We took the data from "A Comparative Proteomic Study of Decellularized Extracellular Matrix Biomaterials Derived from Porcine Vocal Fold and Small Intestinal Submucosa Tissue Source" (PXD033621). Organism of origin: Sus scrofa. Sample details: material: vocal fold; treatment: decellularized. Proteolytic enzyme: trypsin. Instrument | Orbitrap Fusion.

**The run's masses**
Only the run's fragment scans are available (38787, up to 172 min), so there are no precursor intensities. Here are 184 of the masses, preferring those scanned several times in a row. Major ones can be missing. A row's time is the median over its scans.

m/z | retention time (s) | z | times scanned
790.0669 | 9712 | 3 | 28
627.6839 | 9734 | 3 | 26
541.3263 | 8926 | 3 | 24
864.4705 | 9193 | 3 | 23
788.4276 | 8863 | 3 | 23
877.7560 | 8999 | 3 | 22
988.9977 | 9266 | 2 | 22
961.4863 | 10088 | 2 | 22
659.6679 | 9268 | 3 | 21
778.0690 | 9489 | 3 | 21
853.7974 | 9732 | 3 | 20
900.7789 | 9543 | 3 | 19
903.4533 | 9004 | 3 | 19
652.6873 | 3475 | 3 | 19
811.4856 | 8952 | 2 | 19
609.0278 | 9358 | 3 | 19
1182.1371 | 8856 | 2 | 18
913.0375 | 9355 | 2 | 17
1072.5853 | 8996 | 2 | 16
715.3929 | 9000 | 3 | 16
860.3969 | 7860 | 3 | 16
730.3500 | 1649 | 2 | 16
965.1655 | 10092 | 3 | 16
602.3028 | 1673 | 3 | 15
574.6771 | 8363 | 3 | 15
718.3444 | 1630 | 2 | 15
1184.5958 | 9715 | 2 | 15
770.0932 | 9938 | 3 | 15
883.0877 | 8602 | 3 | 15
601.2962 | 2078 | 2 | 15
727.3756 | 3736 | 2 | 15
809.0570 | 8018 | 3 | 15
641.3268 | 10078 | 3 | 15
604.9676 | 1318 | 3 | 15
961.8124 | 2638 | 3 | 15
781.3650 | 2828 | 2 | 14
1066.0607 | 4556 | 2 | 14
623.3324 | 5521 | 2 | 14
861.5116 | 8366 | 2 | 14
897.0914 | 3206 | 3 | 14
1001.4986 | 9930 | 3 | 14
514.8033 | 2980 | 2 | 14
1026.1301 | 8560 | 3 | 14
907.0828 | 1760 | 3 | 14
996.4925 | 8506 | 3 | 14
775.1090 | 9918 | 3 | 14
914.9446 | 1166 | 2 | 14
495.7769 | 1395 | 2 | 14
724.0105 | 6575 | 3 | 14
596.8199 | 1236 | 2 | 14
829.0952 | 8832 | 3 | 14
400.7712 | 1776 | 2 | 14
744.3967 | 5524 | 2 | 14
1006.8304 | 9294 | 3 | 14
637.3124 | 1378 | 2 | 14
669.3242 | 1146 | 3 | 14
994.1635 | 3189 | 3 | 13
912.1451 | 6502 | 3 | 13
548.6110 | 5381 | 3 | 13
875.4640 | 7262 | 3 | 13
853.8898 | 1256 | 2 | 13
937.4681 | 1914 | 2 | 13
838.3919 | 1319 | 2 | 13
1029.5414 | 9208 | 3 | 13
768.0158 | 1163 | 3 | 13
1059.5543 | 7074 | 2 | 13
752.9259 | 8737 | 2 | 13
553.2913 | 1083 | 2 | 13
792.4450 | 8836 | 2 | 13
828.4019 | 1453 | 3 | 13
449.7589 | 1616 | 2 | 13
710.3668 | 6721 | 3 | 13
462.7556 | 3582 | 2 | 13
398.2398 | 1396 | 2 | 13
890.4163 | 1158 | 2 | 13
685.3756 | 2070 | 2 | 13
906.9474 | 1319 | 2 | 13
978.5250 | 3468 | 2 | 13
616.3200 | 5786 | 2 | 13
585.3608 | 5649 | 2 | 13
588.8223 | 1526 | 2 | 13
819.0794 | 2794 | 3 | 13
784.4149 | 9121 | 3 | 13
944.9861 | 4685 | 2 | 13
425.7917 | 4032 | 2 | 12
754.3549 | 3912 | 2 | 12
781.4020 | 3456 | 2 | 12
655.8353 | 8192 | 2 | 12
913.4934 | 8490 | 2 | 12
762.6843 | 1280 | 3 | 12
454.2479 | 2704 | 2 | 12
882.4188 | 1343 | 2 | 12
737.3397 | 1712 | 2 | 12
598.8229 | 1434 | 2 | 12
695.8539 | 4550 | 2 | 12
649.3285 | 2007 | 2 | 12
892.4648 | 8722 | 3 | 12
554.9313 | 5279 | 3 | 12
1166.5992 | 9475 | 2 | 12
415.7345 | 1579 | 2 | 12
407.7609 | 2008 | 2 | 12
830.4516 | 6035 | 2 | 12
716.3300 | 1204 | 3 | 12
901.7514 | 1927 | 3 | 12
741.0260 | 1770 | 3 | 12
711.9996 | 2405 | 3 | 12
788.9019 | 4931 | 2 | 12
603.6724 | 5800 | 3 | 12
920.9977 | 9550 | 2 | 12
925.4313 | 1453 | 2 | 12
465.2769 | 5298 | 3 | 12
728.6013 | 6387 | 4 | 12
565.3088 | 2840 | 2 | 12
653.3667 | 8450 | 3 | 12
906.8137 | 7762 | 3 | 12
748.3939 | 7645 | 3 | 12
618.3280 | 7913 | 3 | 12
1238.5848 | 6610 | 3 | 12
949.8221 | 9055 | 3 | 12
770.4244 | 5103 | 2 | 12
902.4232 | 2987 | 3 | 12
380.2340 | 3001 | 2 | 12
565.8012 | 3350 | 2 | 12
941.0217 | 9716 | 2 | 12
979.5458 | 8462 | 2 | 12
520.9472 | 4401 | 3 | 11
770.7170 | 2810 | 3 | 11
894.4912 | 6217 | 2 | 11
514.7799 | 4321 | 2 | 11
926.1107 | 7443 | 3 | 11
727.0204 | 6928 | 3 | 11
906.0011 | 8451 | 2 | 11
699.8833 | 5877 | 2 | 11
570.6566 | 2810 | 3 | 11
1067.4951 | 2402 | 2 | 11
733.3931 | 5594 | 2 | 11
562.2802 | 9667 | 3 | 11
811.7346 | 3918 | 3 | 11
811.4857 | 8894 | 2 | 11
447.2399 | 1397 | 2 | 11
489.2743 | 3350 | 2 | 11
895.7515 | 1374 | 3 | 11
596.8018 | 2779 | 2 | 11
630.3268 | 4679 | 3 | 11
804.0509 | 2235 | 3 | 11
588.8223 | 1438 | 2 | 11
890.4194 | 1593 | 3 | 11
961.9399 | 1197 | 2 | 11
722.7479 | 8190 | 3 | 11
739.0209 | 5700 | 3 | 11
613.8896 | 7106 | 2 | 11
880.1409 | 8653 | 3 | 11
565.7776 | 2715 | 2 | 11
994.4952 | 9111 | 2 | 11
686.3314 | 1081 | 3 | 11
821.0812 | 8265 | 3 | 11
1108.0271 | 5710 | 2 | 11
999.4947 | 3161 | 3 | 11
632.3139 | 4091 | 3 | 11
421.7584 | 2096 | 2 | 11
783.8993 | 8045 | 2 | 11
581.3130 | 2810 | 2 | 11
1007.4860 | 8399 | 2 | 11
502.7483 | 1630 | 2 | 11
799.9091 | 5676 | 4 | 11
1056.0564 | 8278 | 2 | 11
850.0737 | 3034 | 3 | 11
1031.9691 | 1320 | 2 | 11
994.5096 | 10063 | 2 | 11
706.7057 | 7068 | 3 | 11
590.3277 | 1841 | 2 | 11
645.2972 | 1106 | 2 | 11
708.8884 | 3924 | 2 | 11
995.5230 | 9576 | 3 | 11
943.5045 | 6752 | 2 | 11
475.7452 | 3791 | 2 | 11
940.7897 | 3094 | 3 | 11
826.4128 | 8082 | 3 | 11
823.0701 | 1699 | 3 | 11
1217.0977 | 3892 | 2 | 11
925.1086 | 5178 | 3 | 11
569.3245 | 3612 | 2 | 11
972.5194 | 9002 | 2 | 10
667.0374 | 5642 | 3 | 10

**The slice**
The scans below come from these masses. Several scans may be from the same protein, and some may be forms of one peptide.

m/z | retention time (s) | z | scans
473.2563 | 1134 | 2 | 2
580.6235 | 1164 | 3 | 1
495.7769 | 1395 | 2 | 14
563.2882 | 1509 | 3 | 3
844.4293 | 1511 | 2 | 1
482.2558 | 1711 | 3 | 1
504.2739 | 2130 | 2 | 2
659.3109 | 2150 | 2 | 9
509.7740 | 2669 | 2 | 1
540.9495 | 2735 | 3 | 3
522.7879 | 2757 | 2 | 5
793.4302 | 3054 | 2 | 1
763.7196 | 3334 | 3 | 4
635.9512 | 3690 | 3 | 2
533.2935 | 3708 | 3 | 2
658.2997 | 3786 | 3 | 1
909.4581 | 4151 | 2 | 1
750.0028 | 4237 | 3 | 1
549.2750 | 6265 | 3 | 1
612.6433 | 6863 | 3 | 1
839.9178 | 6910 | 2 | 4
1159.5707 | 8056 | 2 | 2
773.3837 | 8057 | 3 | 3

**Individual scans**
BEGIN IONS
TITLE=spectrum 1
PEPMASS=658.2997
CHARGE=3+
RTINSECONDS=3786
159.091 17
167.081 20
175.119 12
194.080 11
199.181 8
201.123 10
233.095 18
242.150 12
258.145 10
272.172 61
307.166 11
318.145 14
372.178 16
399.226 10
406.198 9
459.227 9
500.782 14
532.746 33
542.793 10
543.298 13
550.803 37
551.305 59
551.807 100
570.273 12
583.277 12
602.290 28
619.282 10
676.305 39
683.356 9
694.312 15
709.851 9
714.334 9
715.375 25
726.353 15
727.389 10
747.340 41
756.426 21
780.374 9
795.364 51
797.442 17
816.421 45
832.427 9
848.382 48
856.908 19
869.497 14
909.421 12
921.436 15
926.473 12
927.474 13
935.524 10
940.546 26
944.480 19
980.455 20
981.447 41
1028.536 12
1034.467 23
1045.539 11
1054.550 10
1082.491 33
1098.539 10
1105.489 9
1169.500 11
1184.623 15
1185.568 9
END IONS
Marked peaks:
175.119	y1 +R
570.273	y5
683.356	y6 +L
714.334	y12^2
856.908	y15^2 +GDL
921.436	y16^2 +E
848.382	y15-17^2
233.095	a2
Likeliest peptide: MEGDLNEMEIQLGHSNR (strong, 90%)
Source protein: a variant or close relative of Myosin-1 (MYH1, Q9TV61)
Apparently also in the isolation window: FSTWTNEEFR [z=2] - y5 694.312, y6 795.364, y7 981.447, y8 1082.491

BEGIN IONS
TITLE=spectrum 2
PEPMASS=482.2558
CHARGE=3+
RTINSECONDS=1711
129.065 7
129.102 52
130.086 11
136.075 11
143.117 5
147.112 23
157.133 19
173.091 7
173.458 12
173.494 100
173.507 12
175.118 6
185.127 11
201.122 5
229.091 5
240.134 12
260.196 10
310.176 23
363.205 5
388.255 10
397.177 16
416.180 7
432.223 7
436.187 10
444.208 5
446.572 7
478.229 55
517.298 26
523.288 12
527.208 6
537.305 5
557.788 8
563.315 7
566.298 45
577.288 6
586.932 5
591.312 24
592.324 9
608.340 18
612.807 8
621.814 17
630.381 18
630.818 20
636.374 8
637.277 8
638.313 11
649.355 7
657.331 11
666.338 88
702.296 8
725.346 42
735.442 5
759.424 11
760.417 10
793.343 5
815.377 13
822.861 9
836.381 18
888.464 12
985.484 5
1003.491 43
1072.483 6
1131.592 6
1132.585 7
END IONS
Marked peaks:
147.112	y1 +K
260.196	y2 +L
388.255	y3 +Q
517.298	y4 +E
630.381	y5 +I
759.424	y6 +E
888.464	y7 +E
1003.491	y8 +D
1131.592	y9 +K
566.298	y9^2
630.818	y10^2 +E
666.338	y11^2 +A
185.127	b2 +IA
815.377	b7
129.102	y1-18
130.086	y1-17
985.484	y8-18
557.788	y9-17^2
621.814	y10-18^2
657.331	y11-18^2
157.133	a2
444.208	internal AEKD
1132.585	y9+i
Likeliest peptide: IAEKDEEIEQLK (very strong, 99%)
Source protein: a variant or close relative of Myosin-1 (MYH1, Q9TV61)
Apparently also in the isolation window: KAYDLQSDNVYK [z=3] - y2 310.176, b3 363.205, b4 478.229, y4 523.288, b5 591.312, y5 638.313, y6 725.346

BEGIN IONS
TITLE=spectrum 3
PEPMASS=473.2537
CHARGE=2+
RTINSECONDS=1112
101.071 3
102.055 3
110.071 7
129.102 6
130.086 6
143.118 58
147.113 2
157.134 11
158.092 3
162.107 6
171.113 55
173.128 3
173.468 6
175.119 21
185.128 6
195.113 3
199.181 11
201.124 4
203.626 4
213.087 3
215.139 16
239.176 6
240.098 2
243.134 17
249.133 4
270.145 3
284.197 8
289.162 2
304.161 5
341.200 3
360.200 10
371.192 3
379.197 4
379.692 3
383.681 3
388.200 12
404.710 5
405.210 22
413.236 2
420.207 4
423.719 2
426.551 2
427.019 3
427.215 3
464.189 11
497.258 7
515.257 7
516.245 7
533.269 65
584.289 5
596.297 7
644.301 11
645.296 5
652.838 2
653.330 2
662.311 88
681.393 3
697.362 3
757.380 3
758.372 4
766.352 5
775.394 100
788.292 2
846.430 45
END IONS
Marked peaks:
175.119	y1 +R
304.161	y2 +E
405.210	y3 +T
533.269	y4 +Q
662.311	y5 +E
775.394	y6 +L
388.200	y6^2
846.430	y7 +A
423.719	y7^2
171.113	b2 +VA
284.197	b3 +L
413.236	b4 +E
158.092	y1-17
515.257	y4-18
516.245	y4-17
644.301	y5-18
757.380	y6-18
758.372	y6-17
379.197	y6-18^2
379.692	y6-17^2
143.118	a2
157.134	internal AL-28
185.128	internal AL
215.139	internal LE-28
243.134	internal LE
371.192	internal LEQ
101.071	imm(Q)
102.055	imm(E)
Likeliest peptide: VALEQTER (very strong, 99%)
Source protein: a variant or close relative of Myosin-1 (MYH1, Q9TV61)

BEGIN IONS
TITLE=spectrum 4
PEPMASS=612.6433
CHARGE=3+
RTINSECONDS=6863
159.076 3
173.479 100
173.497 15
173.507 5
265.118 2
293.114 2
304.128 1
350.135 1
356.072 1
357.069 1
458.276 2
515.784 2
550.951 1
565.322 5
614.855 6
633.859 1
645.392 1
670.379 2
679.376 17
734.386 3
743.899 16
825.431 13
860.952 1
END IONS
Marked peaks:
458.276	y7^2
515.784	y8^2 +D
565.322	y9^2 +V
614.855	y10^2 +V
679.376	y11^2 +E
743.899	y12^2 +E
825.431	y13^2 +Y
860.952	y14^2 +A
350.135	b3 +N(+0.98)AY
159.076	a2
Likeliest peptide: N(+0.98)AYEEVVDQLETLRR (very strong, 99%)
Source protein: a variant or close relative of Myosin-1 (MYH1, Q9TV61)

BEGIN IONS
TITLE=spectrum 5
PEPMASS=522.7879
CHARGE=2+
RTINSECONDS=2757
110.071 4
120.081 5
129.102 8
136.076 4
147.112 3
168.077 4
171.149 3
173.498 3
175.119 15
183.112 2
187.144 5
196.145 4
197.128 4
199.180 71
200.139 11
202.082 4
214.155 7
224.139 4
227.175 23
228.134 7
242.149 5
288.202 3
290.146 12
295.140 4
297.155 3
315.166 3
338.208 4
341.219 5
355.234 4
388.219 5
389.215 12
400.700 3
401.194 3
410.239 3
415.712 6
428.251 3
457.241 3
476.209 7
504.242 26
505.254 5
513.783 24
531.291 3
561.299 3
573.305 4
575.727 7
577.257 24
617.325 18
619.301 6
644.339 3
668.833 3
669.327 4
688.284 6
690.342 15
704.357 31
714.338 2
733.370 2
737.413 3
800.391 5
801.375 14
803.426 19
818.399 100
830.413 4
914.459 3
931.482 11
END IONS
Marked peaks:
175.119	y1 +R
290.146	y2 +D
389.215	y3 +V
504.242	y4 +D
617.325	y5 +I
704.357	y6 +S
818.399	y7 +N
931.482	y8 +L
227.175	b2 +LL
341.219	b3 +N
428.251	b4 +S
800.391	y7-18
801.375	y7-17
400.700	y7-18^2
401.194	y7-17^2
914.459	y8-17
457.241	y8-18^2
410.239	b4-18
737.413	b7-18
199.180	a2
513.783	prec-18^2
200.139	internal LN-28
202.082	internal NS
228.134	internal LN
297.155	internal LNS-18
315.166	internal LNS
Likeliest peptide: LLNSIDVDR (very strong, 99%)
Source protein: a variant or close relative of Myosin-1 (MYH1, Q9TV61)
Apparently also in the isolation window: QLLLTADDR [z=2] - b2 242.149, b3 355.234, y4 476.209, y5 577.257, y6 690.342, y7 803.426

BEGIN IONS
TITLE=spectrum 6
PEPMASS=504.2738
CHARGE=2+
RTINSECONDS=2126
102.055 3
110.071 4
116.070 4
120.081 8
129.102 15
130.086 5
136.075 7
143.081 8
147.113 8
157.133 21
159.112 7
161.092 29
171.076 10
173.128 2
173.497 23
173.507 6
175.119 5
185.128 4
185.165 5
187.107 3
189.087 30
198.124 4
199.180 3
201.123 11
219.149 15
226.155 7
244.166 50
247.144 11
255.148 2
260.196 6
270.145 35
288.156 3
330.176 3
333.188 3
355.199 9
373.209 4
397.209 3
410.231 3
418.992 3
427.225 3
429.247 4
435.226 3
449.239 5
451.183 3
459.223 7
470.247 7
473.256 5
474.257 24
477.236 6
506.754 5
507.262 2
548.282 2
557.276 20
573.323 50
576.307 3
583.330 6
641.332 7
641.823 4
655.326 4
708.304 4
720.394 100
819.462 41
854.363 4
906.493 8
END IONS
Marked peaks:
147.113	y1 +K
244.166	y2 +P
373.209	y3 +E
474.257	y4 +T
573.323	y5 +V
720.394	y6 +F
819.462	y7 +V
410.231	y7^2
906.493	y8 +S
189.087	b2 +TS
288.156	b3 +V
435.226	b4 +F
129.102	y1-18
130.086	y1-17
226.155	y2-18
355.199	y3-18
171.076	b2-18
270.145	b3-18
161.092	a2
159.112	internal SV-28
173.128	internal VT-28
187.107	internal SV
201.123	internal VT
219.149	internal VF-28
247.144	internal VF
477.236	internal FVTE
102.055	imm(E)
120.081	imm(F)
Likeliest peptide: TSVFVTEPK (very strong, 99%)
Source protein: a variant or close relative of Myosin-1 (MYH1, Q9TV61)

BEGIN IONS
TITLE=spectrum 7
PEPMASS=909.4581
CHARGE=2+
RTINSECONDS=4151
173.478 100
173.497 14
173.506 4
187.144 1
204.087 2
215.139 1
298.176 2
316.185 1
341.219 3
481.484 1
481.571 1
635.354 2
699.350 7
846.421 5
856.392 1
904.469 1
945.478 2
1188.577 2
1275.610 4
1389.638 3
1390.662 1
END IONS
Marked peaks:
341.219	y3 +PPK
699.350	y6 +PM(+15.99)N
846.421	y7 +F
945.478	y8 +V
1188.577	y10 +DQ
1275.610	y11 +S
1389.638	y12 +N
215.139	b2 +TL
316.185	b3 +T
635.354	y6-64
298.176	b3-18
856.392	b8-17
187.144	a2
Likeliest peptide: TLTLNSDQVFPM(+15.99)NPPK (very strong, 99%)
Source protein: a variant or close relative of Myosin-1 (MYH1, Q9TV61)

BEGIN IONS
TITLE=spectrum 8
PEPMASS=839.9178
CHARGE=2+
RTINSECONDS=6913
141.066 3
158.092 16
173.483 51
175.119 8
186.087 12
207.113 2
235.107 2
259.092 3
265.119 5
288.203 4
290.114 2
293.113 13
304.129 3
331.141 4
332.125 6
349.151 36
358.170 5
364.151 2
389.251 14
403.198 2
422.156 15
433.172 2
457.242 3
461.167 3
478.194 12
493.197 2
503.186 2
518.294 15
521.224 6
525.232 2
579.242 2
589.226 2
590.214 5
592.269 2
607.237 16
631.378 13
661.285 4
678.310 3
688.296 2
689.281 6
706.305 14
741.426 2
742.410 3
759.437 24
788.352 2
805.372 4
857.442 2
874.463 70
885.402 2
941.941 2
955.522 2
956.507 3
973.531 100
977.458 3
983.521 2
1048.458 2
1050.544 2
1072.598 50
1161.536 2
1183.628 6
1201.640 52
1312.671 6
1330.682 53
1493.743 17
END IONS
Marked peaks:
175.119	y1 +R
288.203	y2 +L
389.251	y3 +T
518.294	y4 +E
631.378	y5 +L
759.437	y6 +Q
874.463	y7 +D
973.531	y8 +V
1072.598	y9 +V
1201.640	y10 +E
1330.682	y11 +E
1493.743	y12 +Y
186.087	b2 +NA
349.151	b3 +Y
478.194	b4 +E
607.237	b5 +E
706.305	b6 +V
805.372	b7 +V
1048.458	b9 +DQ
1161.536	b10 +L
741.426	y6-18
742.410	y6-17
857.442	y7-17
955.522	y8-18
956.507	y8-17
1183.628	y10-18
1312.671	y11-18
331.141	b3-18
332.125	b3-17
461.167	b4-17
589.226	b5-18
590.214	b5-17
688.296	b6-18
689.281	b6-17
788.352	b7-17
158.092	a2
579.242	a5
678.310	a6
207.113	internal AY-28
235.107	internal AY
259.092	internal EE
265.119	internal YE-28
293.113	internal YE
364.151	internal AYE
422.156	internal YEE
493.197	internal AYEE
521.224	internal YEEV
Likeliest peptide: NAYEEVVDQLETLR (very strong, 99%)
Source protein: a variant or close relative of Myosin-1 (MYH1, Q9TV61)

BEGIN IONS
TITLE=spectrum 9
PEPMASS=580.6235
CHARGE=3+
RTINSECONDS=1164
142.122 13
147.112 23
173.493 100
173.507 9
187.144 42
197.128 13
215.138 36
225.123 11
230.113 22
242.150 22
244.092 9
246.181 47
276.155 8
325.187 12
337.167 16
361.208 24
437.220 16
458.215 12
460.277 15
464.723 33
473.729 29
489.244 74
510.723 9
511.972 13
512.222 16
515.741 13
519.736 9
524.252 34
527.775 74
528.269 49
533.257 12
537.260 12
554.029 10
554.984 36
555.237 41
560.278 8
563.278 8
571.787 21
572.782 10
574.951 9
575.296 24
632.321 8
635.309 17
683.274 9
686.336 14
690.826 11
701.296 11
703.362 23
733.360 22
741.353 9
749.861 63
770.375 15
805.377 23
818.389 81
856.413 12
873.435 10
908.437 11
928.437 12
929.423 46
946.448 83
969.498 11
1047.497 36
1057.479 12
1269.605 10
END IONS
Marked peaks:
147.112	y1 +K
276.155	y2 +E
632.321	y5 +QVE
856.413	y7 +SH
969.498	y8 +L
1269.605	y11 +NGE
635.309	y11^2
749.861	y13^2 +TQ
242.150	b2 +LQ
690.826	y12-17^2
741.353	y13-17^2
805.377	y14-17^2
225.123	b2-17
325.187	b3-18
574.951	prec-17^3
Likeliest peptide: LQTQNGELSHQVEEK (very strong, 99%)
Source protein: a variant or close relative of Myosin-1 (MYH1, Q9TV61)

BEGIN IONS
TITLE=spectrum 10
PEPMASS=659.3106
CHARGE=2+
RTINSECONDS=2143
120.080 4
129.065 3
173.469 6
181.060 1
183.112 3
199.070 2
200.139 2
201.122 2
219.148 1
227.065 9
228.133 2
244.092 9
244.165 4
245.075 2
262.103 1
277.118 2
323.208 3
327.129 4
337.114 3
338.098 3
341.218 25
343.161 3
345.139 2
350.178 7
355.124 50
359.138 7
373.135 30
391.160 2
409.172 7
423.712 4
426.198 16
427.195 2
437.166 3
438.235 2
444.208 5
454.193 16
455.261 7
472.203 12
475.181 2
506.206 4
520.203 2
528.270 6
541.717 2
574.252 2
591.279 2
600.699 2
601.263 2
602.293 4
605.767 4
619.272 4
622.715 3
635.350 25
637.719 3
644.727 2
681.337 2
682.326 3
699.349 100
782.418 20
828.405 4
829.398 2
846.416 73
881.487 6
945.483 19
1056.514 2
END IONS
Marked peaks:
244.165	y2 +PK
341.218	y3 +P
455.261	y4 +N
602.293	y5 +M(+15.99)
699.349	y6 +P
350.178	y6^2
846.416	y7 +F
423.712	y7^2
945.483	y8 +V
245.075	b2 +ED
373.135	b3 +Q
472.203	b4 +V
619.272	b5 +F
323.208	y3-18
438.235	y4-17
635.350	y6-64
682.326	y6-17
782.418	y7-64
829.398	y7-17
881.487	y8-64
1056.514	y9-17
227.065	b2-18
355.124	b3-18
454.193	b4-18
601.263	b5-18
345.139	a3
444.208	a4
591.279	a5
200.139	internal QV-28
228.133	internal QV
244.092	internal DQ
343.161	internal DQV
359.138	internal PM(+15.99)N
506.206	internal FPM(+15.99)N
120.080	imm(F)
Likeliest peptide: EDQVFPM(+15.99)NPPK (very strong, 99%)
Source protein: Myosin-1 (MYH1, Q9TV61) (or a close relative)

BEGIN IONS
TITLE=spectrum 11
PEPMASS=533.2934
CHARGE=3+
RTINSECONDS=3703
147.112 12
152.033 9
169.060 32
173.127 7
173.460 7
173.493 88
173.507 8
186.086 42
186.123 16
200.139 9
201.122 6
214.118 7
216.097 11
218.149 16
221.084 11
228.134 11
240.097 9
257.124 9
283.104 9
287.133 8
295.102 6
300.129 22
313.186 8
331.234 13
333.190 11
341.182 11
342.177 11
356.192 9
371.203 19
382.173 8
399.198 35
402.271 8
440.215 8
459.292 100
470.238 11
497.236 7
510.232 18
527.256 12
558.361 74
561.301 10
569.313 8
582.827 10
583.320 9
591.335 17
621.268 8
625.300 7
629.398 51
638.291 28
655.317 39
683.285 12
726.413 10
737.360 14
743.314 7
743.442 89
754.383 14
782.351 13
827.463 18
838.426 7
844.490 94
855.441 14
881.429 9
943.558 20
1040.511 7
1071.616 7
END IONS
Marked peaks:
147.112	y1 +K
218.149	y2 +A
331.234	y3 +L
402.271	y4 +A
459.292	y5 +G
558.361	y6 +V
629.398	y7 +A
743.442	y8 +N
844.490	y9 +T
943.558	y10 +V
1071.616	y11 +Q
186.086	b2 +GQ
300.129	b3 +N
399.198	b4 +V
527.256	b5 +Q
655.317	b6 +Q
754.383	b7 +V
1040.511	b10 +TNA
200.139	y2-18
201.122	y2-17
726.413	y8-17
827.463	y9-17
591.335	y12-18^2
169.060	b2-17
283.104	b3-17
382.173	b4-17
510.232	b5-17
638.291	b6-17
737.360	b7-17
371.203	a4
186.123	internal NV-28
214.118	internal NV
216.097	internal TN
228.134	internal VQ
257.124	internal QQ
287.133	internal TNA
313.186	internal GALA
342.177	internal QNV
356.192	internal VQQ
470.238	internal QNVQ
Likeliest peptide: GQNVQQVTNAVGALAK (very strong, 99%)
Source protein: a variant or close relative of Myosin-1 (MYH1, Q9TV61)

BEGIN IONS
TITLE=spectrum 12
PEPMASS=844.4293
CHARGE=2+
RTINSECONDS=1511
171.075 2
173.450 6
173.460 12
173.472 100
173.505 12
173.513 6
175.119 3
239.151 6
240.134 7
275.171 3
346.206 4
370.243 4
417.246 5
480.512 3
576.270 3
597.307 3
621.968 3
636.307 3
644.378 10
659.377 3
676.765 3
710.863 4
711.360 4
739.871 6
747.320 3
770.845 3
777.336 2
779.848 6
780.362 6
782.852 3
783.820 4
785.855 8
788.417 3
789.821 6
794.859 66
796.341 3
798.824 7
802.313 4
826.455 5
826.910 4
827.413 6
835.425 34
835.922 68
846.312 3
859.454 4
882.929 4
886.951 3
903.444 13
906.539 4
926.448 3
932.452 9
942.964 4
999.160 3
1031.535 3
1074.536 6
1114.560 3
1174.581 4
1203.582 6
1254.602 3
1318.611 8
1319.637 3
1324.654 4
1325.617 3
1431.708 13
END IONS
Marked peaks:
275.171	y2 +QK
346.206	y3 +A
417.246	y4 +A
659.377	y6 +LE
788.417	y7 +E
859.454	y8 +A
1074.536	y10 +SQ
1203.582	y11 +E
1318.611	y12 +D
1431.708	y13 +L
370.243	b3 +QKL
636.307	b11^2
239.151	b2-18
240.134	b2-17
1254.602	b11-17
1324.654	b12-18
1325.617	b12-17
835.425	prec-18^2
835.922	prec-17^2
Likeliest peptide: QKLDESQAELEAAQK (very strong, 99%)
Source protein: a variant or close relative of Myosin-1 (MYH1, Q9TV61)

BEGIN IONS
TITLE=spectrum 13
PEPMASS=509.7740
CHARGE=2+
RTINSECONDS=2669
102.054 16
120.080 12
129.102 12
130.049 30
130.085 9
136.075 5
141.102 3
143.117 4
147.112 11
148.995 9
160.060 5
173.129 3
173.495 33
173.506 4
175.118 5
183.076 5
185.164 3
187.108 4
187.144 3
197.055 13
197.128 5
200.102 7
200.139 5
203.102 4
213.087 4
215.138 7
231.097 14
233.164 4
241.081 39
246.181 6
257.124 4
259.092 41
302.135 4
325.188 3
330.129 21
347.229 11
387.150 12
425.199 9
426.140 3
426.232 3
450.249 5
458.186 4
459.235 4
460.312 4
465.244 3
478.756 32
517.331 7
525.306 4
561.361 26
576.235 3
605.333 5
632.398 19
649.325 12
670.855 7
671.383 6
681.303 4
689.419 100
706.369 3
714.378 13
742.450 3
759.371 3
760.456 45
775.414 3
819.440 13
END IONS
Marked peaks:
147.112	y1 +K
246.181	y2 +V
347.229	y3 +T
460.312	y4 +L
561.361	y5 +T
632.398	y6 +A
689.419	y7 +G
760.456	y8 +A
130.049	b1 +(+27.99)-T
259.092	b2 +E
330.129	b3 +A
387.150	b4 +G
458.186	b5 +A
129.102	y1-18
130.085	y1-17
742.450	y8-18
241.081	b2-18
102.054	a1
231.097	a2
302.135	a3
187.144	internal TL-28
197.128	internal TL-18
200.102	internal AGA
215.138	internal TL
Likeliest peptide: (+27.99)-TEAGATLTVK (strong, 85%)
Source protein: Myosin-1 (MYH1, Q9TV61) (or a close relative)

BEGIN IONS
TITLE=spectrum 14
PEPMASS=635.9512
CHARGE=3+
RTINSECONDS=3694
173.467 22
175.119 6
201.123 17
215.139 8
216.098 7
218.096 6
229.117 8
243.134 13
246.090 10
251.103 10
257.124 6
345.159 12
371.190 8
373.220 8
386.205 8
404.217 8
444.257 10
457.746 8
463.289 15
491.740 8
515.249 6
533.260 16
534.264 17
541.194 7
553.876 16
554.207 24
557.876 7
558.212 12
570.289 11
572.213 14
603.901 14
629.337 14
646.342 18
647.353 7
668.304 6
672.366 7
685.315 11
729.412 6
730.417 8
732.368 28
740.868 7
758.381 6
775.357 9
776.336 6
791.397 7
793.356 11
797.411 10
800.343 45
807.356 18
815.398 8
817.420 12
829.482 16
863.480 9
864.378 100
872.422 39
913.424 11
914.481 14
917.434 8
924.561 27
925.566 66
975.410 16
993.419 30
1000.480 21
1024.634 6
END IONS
Marked peaks:
404.217	y3 +QEK
533.260	y4 +E
646.342	y5 +L
807.356	y6 +C(+58.01)
864.378	y7 +G
993.419	y8 +E
243.134	b2 +LE
371.190	b3 +Q
570.289	b5 +QA
685.315	b6 +D
800.343	b7 +D
913.424	b8 +L
386.205	y3-18
515.249	y4-18
975.410	y8-18
215.139	a2
Likeliest peptide: LEQQADDLEGC(+58.01)LEQEK (very strong, 99%)
Source protein: a variant or close relative of Myosin-1 (MYH1, Q9TV61)

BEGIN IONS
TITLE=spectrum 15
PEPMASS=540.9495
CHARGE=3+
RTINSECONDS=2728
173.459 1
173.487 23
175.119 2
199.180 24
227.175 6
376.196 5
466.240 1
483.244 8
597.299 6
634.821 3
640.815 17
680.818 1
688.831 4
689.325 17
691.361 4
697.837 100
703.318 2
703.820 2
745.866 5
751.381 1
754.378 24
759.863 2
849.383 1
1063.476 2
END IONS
Marked peaks:
175.119	y1 +R
466.240	y3 +QY
751.381	y5 +RE
376.196	y5^2
483.244	y7^2 +VD
597.299	y9^2 +ID
640.815	y10^2 +S
697.837	y11^2 +N
754.378	y12^2 +L
227.175	b2 +LL
849.383	y6-17
1063.476	y8-17
688.831	y11-18^2
689.325	y11-17^2
745.866	y12-17^2
199.180	a2
Likeliest peptide: LLNSIDVDREQYR (very strong, 99%)
Source protein: a variant or close relative of Myosin-1 (MYH1, Q9TV61)

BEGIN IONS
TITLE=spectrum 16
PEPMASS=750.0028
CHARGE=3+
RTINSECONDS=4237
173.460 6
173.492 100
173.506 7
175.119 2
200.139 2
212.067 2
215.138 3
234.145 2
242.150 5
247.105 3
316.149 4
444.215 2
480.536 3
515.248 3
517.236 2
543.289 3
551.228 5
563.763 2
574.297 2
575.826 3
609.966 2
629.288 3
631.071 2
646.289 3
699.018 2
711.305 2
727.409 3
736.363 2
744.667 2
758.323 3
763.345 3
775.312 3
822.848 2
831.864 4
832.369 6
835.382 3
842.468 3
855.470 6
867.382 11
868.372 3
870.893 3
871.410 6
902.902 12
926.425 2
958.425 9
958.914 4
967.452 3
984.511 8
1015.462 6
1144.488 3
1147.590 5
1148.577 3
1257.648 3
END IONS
Marked peaks:
234.145	y2 +SK
629.288	y5 +HEE
758.323	y6 +E
871.410	y7 +L
1015.462	y9 +GS
646.289	y11^2 +M(+15.99)E
775.312	y13^2 +EE
831.864	y14^2 +L
867.382	y15^2 +A
902.902	y16^2 +A
316.149	b3 +SDL
444.215	b4 +Q
515.248	b5 +A
563.763	y10-18^2
822.848	y14-18^2
835.382	y15-64^2
958.425	y17-17^2
832.369	y14^2+i
Likeliest peptide: SDLQAALEEM(+15.99)EGSLEHEESK (very strong, 99%)
Source protein: a variant or close relative of Myosin-1 (MYH1, Q9TV61)

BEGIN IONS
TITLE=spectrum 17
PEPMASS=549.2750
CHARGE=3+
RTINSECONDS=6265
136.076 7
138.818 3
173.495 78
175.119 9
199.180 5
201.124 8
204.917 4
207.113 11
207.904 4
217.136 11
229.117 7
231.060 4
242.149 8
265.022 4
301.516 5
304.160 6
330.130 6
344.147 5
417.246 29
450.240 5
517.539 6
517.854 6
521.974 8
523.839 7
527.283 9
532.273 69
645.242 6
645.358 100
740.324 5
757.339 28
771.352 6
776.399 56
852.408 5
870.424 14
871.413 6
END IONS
Marked peaks:
175.119	y1 +R
304.160	y2 +E
417.246	y3 +L
532.273	y4 +D
645.358	y5 +L
776.399	y6 +M
242.149	b2 +LQ
527.283	b5 +GEV
757.339	b7 +DD
870.424	b8 +L
852.408	b8-18
201.124	internal EV-28
229.117	internal EV
231.060	internal DD
330.130	internal VDD
344.147	internal EVD
Likeliest peptide: LQGEVDDLMLDLER (very strong, 99%)
Source protein: a variant or close relative of Myosin-1 (MYH1, Q9TV61)

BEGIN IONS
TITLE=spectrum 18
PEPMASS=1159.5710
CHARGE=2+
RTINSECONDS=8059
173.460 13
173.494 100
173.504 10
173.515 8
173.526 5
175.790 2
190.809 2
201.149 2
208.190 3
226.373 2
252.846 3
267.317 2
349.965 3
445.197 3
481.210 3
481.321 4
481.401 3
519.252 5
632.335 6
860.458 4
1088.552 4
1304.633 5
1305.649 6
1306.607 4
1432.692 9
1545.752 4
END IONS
Marked peaks:
519.252	y4
632.335	y5 +I
860.458	y7 +EV
1088.552	y9 +VE
1304.633	y11 +SE
1432.692	y12 +Q
1545.752	y13 +L
445.197	b4
Likeliest peptide: LESDISQLQSEVEEVIQESR (strong, 90%)
Source protein: a variant or close relative of Myosin-1 (MYH1, Q9TV61)

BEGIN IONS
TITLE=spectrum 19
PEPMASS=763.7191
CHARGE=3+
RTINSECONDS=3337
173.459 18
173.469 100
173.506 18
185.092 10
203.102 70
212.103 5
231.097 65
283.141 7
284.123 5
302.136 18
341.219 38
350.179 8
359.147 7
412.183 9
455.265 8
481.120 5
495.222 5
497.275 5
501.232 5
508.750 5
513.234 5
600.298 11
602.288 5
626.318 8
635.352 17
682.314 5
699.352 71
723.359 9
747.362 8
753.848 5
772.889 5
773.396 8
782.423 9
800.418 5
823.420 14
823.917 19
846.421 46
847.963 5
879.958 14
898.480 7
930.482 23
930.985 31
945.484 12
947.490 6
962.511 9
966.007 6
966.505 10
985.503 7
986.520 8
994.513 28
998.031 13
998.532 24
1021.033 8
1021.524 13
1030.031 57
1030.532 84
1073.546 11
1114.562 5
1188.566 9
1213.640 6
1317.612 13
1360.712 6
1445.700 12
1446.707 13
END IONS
Compared with scan 10, the neutral mass is about 971.53 Da heavier. Shared peaks include that scan's y3, y4, y6, y6^2, y7 and y8.
Marked peaks:
341.219	y3 +PPK
455.265	y4 +N
699.352	y6 +PM(+15.99)
350.179	y6^2
846.421	y7 +F
945.484	y8 +V
1073.546	y9 +Q
1188.566	y10 +D
1317.612	y11 +E
1445.700	y12 +K
723.359	y12^2
772.889	y13^2 +V
823.420	y14^2 +T
879.958	y15^2 +L
930.482	y16^2 +T
966.007	y17^2 +A
994.513	y18^2 +G
1030.031	y19^2 +A
231.097	b2 +TE
302.136	b3 +A
635.352	y6-64
682.314	y6-17
782.423	y7-64
847.963	y15-64^2
898.480	y16-64^2
962.511	y18-64^2
985.503	y18-18^2
998.031	y19-64^2
1021.033	y19-18^2
1021.524	y19-17^2
284.123	b3-18
412.183	b5-18
513.234	b6-18
626.318	b7-18
600.298	b12-17^2
203.102	a2
212.103	internal NP
501.232	internal KEDQ
773.396	y13^2+i
823.917	y14^2+i
930.985	y16^2+i
966.505	y17^2+i
998.532	y19-64^2+i
1030.532	y19^2+i
1446.707	y12+i
Likeliest peptide: TEAGATLTVKEDQVFPM(+15.99)NPPK (very strong, 99%)
Source protein: Myosin-1 (MYH1, Q9TV61) (or a close relative)

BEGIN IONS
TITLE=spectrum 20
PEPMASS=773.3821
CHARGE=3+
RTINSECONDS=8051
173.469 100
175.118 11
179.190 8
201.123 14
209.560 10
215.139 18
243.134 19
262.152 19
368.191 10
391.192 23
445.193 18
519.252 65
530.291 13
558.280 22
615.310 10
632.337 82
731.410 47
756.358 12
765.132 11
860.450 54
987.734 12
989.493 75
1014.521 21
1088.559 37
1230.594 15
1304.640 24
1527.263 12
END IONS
The same neutral mass as scan 18, in a different charge state and at about the same time. The peaks in common include scan 18's b4, y4, y5, y7, y9 and y11.
Marked peaks:
175.118	y1 +R
262.152	y2 +S
391.192	y3 +E
519.252	y4 +Q
632.337	y5 +I
731.410	y6 +V
860.450	y7 +E
989.493	y8 +E
1088.559	y9 +V
1304.640	y11 +SE
243.134	b2 +LE
445.193	b4 +SD
558.280	b5 +I
1014.521	b9
1230.594	b11 +SE
615.310	y5-17
215.139	a2
201.123	internal IS
Likeliest peptide: LESDISQLQSEVEEVIQESR (very strong, 99%)
Source protein: a variant or close relative of Myosin-1 (MYH1, Q9TV61)

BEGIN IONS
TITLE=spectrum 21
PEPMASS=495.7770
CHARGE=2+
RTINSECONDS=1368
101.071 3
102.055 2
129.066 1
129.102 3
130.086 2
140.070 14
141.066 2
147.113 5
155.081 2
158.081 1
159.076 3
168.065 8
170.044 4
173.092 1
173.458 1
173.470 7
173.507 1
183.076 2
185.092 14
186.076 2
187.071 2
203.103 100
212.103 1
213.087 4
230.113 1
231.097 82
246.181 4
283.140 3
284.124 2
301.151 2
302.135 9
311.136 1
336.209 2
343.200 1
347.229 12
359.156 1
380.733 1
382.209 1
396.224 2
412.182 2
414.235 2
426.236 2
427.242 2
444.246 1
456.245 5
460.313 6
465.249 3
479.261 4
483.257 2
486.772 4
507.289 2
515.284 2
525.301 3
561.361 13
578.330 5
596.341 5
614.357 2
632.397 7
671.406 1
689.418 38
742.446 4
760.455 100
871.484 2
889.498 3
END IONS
Compared with scan 13, the neutral mass is about 27.99 Da lighter. The peaks in common include that scan's y1, y2, y3, y4, y5, y6, y7 and y8. Shifted by that mass: scan 13's b2 to 231.097, b3 to 302.135, b4 to 359.156.
Marked peaks:
147.113	y1 +K
246.181	y2 +V
347.229	y3 +T
460.313	y4 +L
561.361	y5 +T
632.397	y6 +A
689.418	y7 +G
760.455	y8 +A
380.733	y8^2
889.498	y9 +E
231.097	b2 +TE
302.135	b3 +A
359.156	b4 +G
129.102	y1-18
130.086	y1-17
671.406	y7-18
336.209	y7-18^2
742.446	y8-18
871.484	y9-18
213.087	b2-18
284.124	b3-18
412.182	b5-18
203.103	a2
486.772	prec-18^2
101.071	internal AG-28
129.066	internal AG
155.081	internal AT-18
173.092	internal AT
212.103	internal GAT-18
230.113	internal GAT
301.151	internal AGAT
343.200	internal GATL
102.055	imm(E)
Likeliest peptide: TEAGATLTVK (very strong, 99%)
Source protein: Myosin-1 (MYH1, Q9TV61) (or a close relative)

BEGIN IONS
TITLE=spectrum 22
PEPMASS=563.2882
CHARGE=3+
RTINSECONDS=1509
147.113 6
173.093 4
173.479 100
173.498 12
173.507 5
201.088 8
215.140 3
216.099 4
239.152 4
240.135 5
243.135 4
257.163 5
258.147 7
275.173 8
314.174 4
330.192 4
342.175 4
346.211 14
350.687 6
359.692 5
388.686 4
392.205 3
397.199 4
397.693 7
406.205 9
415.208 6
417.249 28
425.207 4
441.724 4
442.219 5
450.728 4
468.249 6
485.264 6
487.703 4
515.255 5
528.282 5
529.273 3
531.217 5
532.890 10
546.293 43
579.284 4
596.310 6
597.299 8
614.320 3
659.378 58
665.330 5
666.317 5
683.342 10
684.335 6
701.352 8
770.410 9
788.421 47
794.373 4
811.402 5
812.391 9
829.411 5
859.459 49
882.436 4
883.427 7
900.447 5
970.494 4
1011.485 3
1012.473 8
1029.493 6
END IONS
Same neutral mass as scan 12, at another charge and at about the same time. The peaks in common include scan 12's y2, y3, y4, y6, y7 and y8.
Marked peaks:
147.113	y1 +K
275.173	y2 +Q
346.211	y3 +A
417.249	y4 +A
546.293	y5 +E
659.378	y6 +L
330.192	y6^2
788.421	y7 +E
859.459	y8 +A
257.163	b2 +QK
614.320	b5 +LDE
701.352	b6 +S
829.411	b7 +Q
415.208	b7^2
900.447	b8 +A
450.728	b8^2
1029.493	b9 +E
515.255	b9^2
258.147	y2-17
528.282	y5-18
770.410	y7-18
970.494	y9-17
239.152	b2-18
240.135	b2-17
468.249	b4-17
596.310	b5-18
597.299	b5-17
683.342	b6-18
342.175	b6-18^2
811.402	b7-18
812.391	b7-17
406.205	b7-18^2
882.436	b8-18
883.427	b8-17
441.724	b8-18^2
442.219	b8-17^2
1011.485	b9-18
1012.473	b9-17
173.093	internal AE-28
201.088	internal AE
215.140	internal EL-28
216.099	internal SQ
243.135	internal EL
314.174	internal AEL
Likeliest peptide: QKLDESQAELEAAQK (very strong, 99%)
Source protein: a variant or close relative of Myosin-1 (MYH1, Q9TV61)

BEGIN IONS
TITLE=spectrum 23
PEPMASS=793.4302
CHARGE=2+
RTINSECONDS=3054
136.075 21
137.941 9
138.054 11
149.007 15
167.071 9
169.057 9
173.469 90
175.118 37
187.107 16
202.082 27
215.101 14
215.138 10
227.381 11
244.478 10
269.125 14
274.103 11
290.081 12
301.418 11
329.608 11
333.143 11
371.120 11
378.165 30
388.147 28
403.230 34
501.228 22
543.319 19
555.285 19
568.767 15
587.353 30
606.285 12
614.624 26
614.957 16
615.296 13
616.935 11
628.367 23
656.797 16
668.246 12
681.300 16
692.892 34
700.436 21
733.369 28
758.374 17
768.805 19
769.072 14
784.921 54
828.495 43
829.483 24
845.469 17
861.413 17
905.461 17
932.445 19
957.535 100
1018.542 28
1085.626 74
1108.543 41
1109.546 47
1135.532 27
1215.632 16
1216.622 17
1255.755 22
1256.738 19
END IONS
Marked peaks:
175.118	y1 +R
403.230	y3 +VE
587.353	y5 +AI
700.436	y6 +L
828.495	y7 +Q
957.535	y8 +E
1085.626	y9 +K
543.319	y9^2
1255.755	y11 +GL
628.367	y11^2
692.892	y12^2 +E
202.082	b2 +SN
388.147	b4 +EG
501.228	b5 +L
758.374	b7 +KE
371.120	b4-17
784.921	prec-17^2
Likeliest peptide: SNEGLKEQLAIVER (very strong, 99%)
Source protein: a variant or close relative of Myosin-1 (MYH1, Q9TV61)

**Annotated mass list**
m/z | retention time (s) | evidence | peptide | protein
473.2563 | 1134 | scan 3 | VALEQTER | a variant or close relative of MYH1
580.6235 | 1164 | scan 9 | LQTQNGELSHQVEEK | a variant or close relative of MYH1
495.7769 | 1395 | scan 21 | TEAGATLTVK | MYH1 (or a close relative)
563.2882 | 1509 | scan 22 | QKLDESQAELEAAQK | a variant or close relative of MYH1
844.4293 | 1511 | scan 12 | QKLDESQAELEAAQK | a variant or close relative of MYH1
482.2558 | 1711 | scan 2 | IAEKDEEIEQLK | a variant or close relative of MYH1
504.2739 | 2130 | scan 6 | TSVFVTEPK | a variant or close relative of MYH1
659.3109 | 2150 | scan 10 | EDQVFPM(+15.99)NPPK | MYH1 (or a close relative)
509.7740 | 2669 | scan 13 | (+27.99)-TEAGATLTVK | MYH1 (or a close relative)
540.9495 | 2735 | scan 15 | LLNSIDVDREQYR | a variant or close relative of MYH1
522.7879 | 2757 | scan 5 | LLNSIDVDR | a variant or close relative of MYH1
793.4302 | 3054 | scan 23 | SNEGLKEQLAIVER | a variant or close relative of MYH1
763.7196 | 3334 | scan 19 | TEAGATLTVKEDQVFPM(+15.99)NPPK | MYH1 (or a close relative)
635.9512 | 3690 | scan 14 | LEQQADDLEGC(+58.01)LEQEK | a variant or close relative of MYH1
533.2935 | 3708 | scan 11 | GQNVQQVTNAVGALAK | a variant or close relative of MYH1
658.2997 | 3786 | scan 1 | MEGDLNEMEIQLGHSNR | a variant or close relative of MYH1
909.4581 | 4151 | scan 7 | TLTLNSDQVFPM(+15.99)NPPK | a variant or close relative of MYH1
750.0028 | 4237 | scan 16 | SDLQAALEEM(+15.99)EGSLEHEESK | a variant or close relative of MYH1
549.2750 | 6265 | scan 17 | LQGEVDDLMLDLER | a variant or close relative of MYH1
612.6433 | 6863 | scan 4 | N(+0.98)AYEEVVDQLETLRR | a variant or close relative of MYH1
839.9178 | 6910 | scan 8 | NAYEEVVDQLETLR | a variant or close relative of MYH1
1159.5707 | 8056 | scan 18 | LESDISQLQSEVEEVIQESR | a variant or close relative of MYH1
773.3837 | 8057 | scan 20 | LESDISQLQSEVEEVIQESR | a variant or close relative of MYH1

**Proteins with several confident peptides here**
- Scans 1, 2, 3, 4, 5, 6, 7, 8, 9, 10, 11, 12, 13, 14, 15, 16, 17, 18, 19, 20, 21, 22 and 23: 20 peptides of Myosin-1 (MYH1, Q9TV61) or of its close relatives.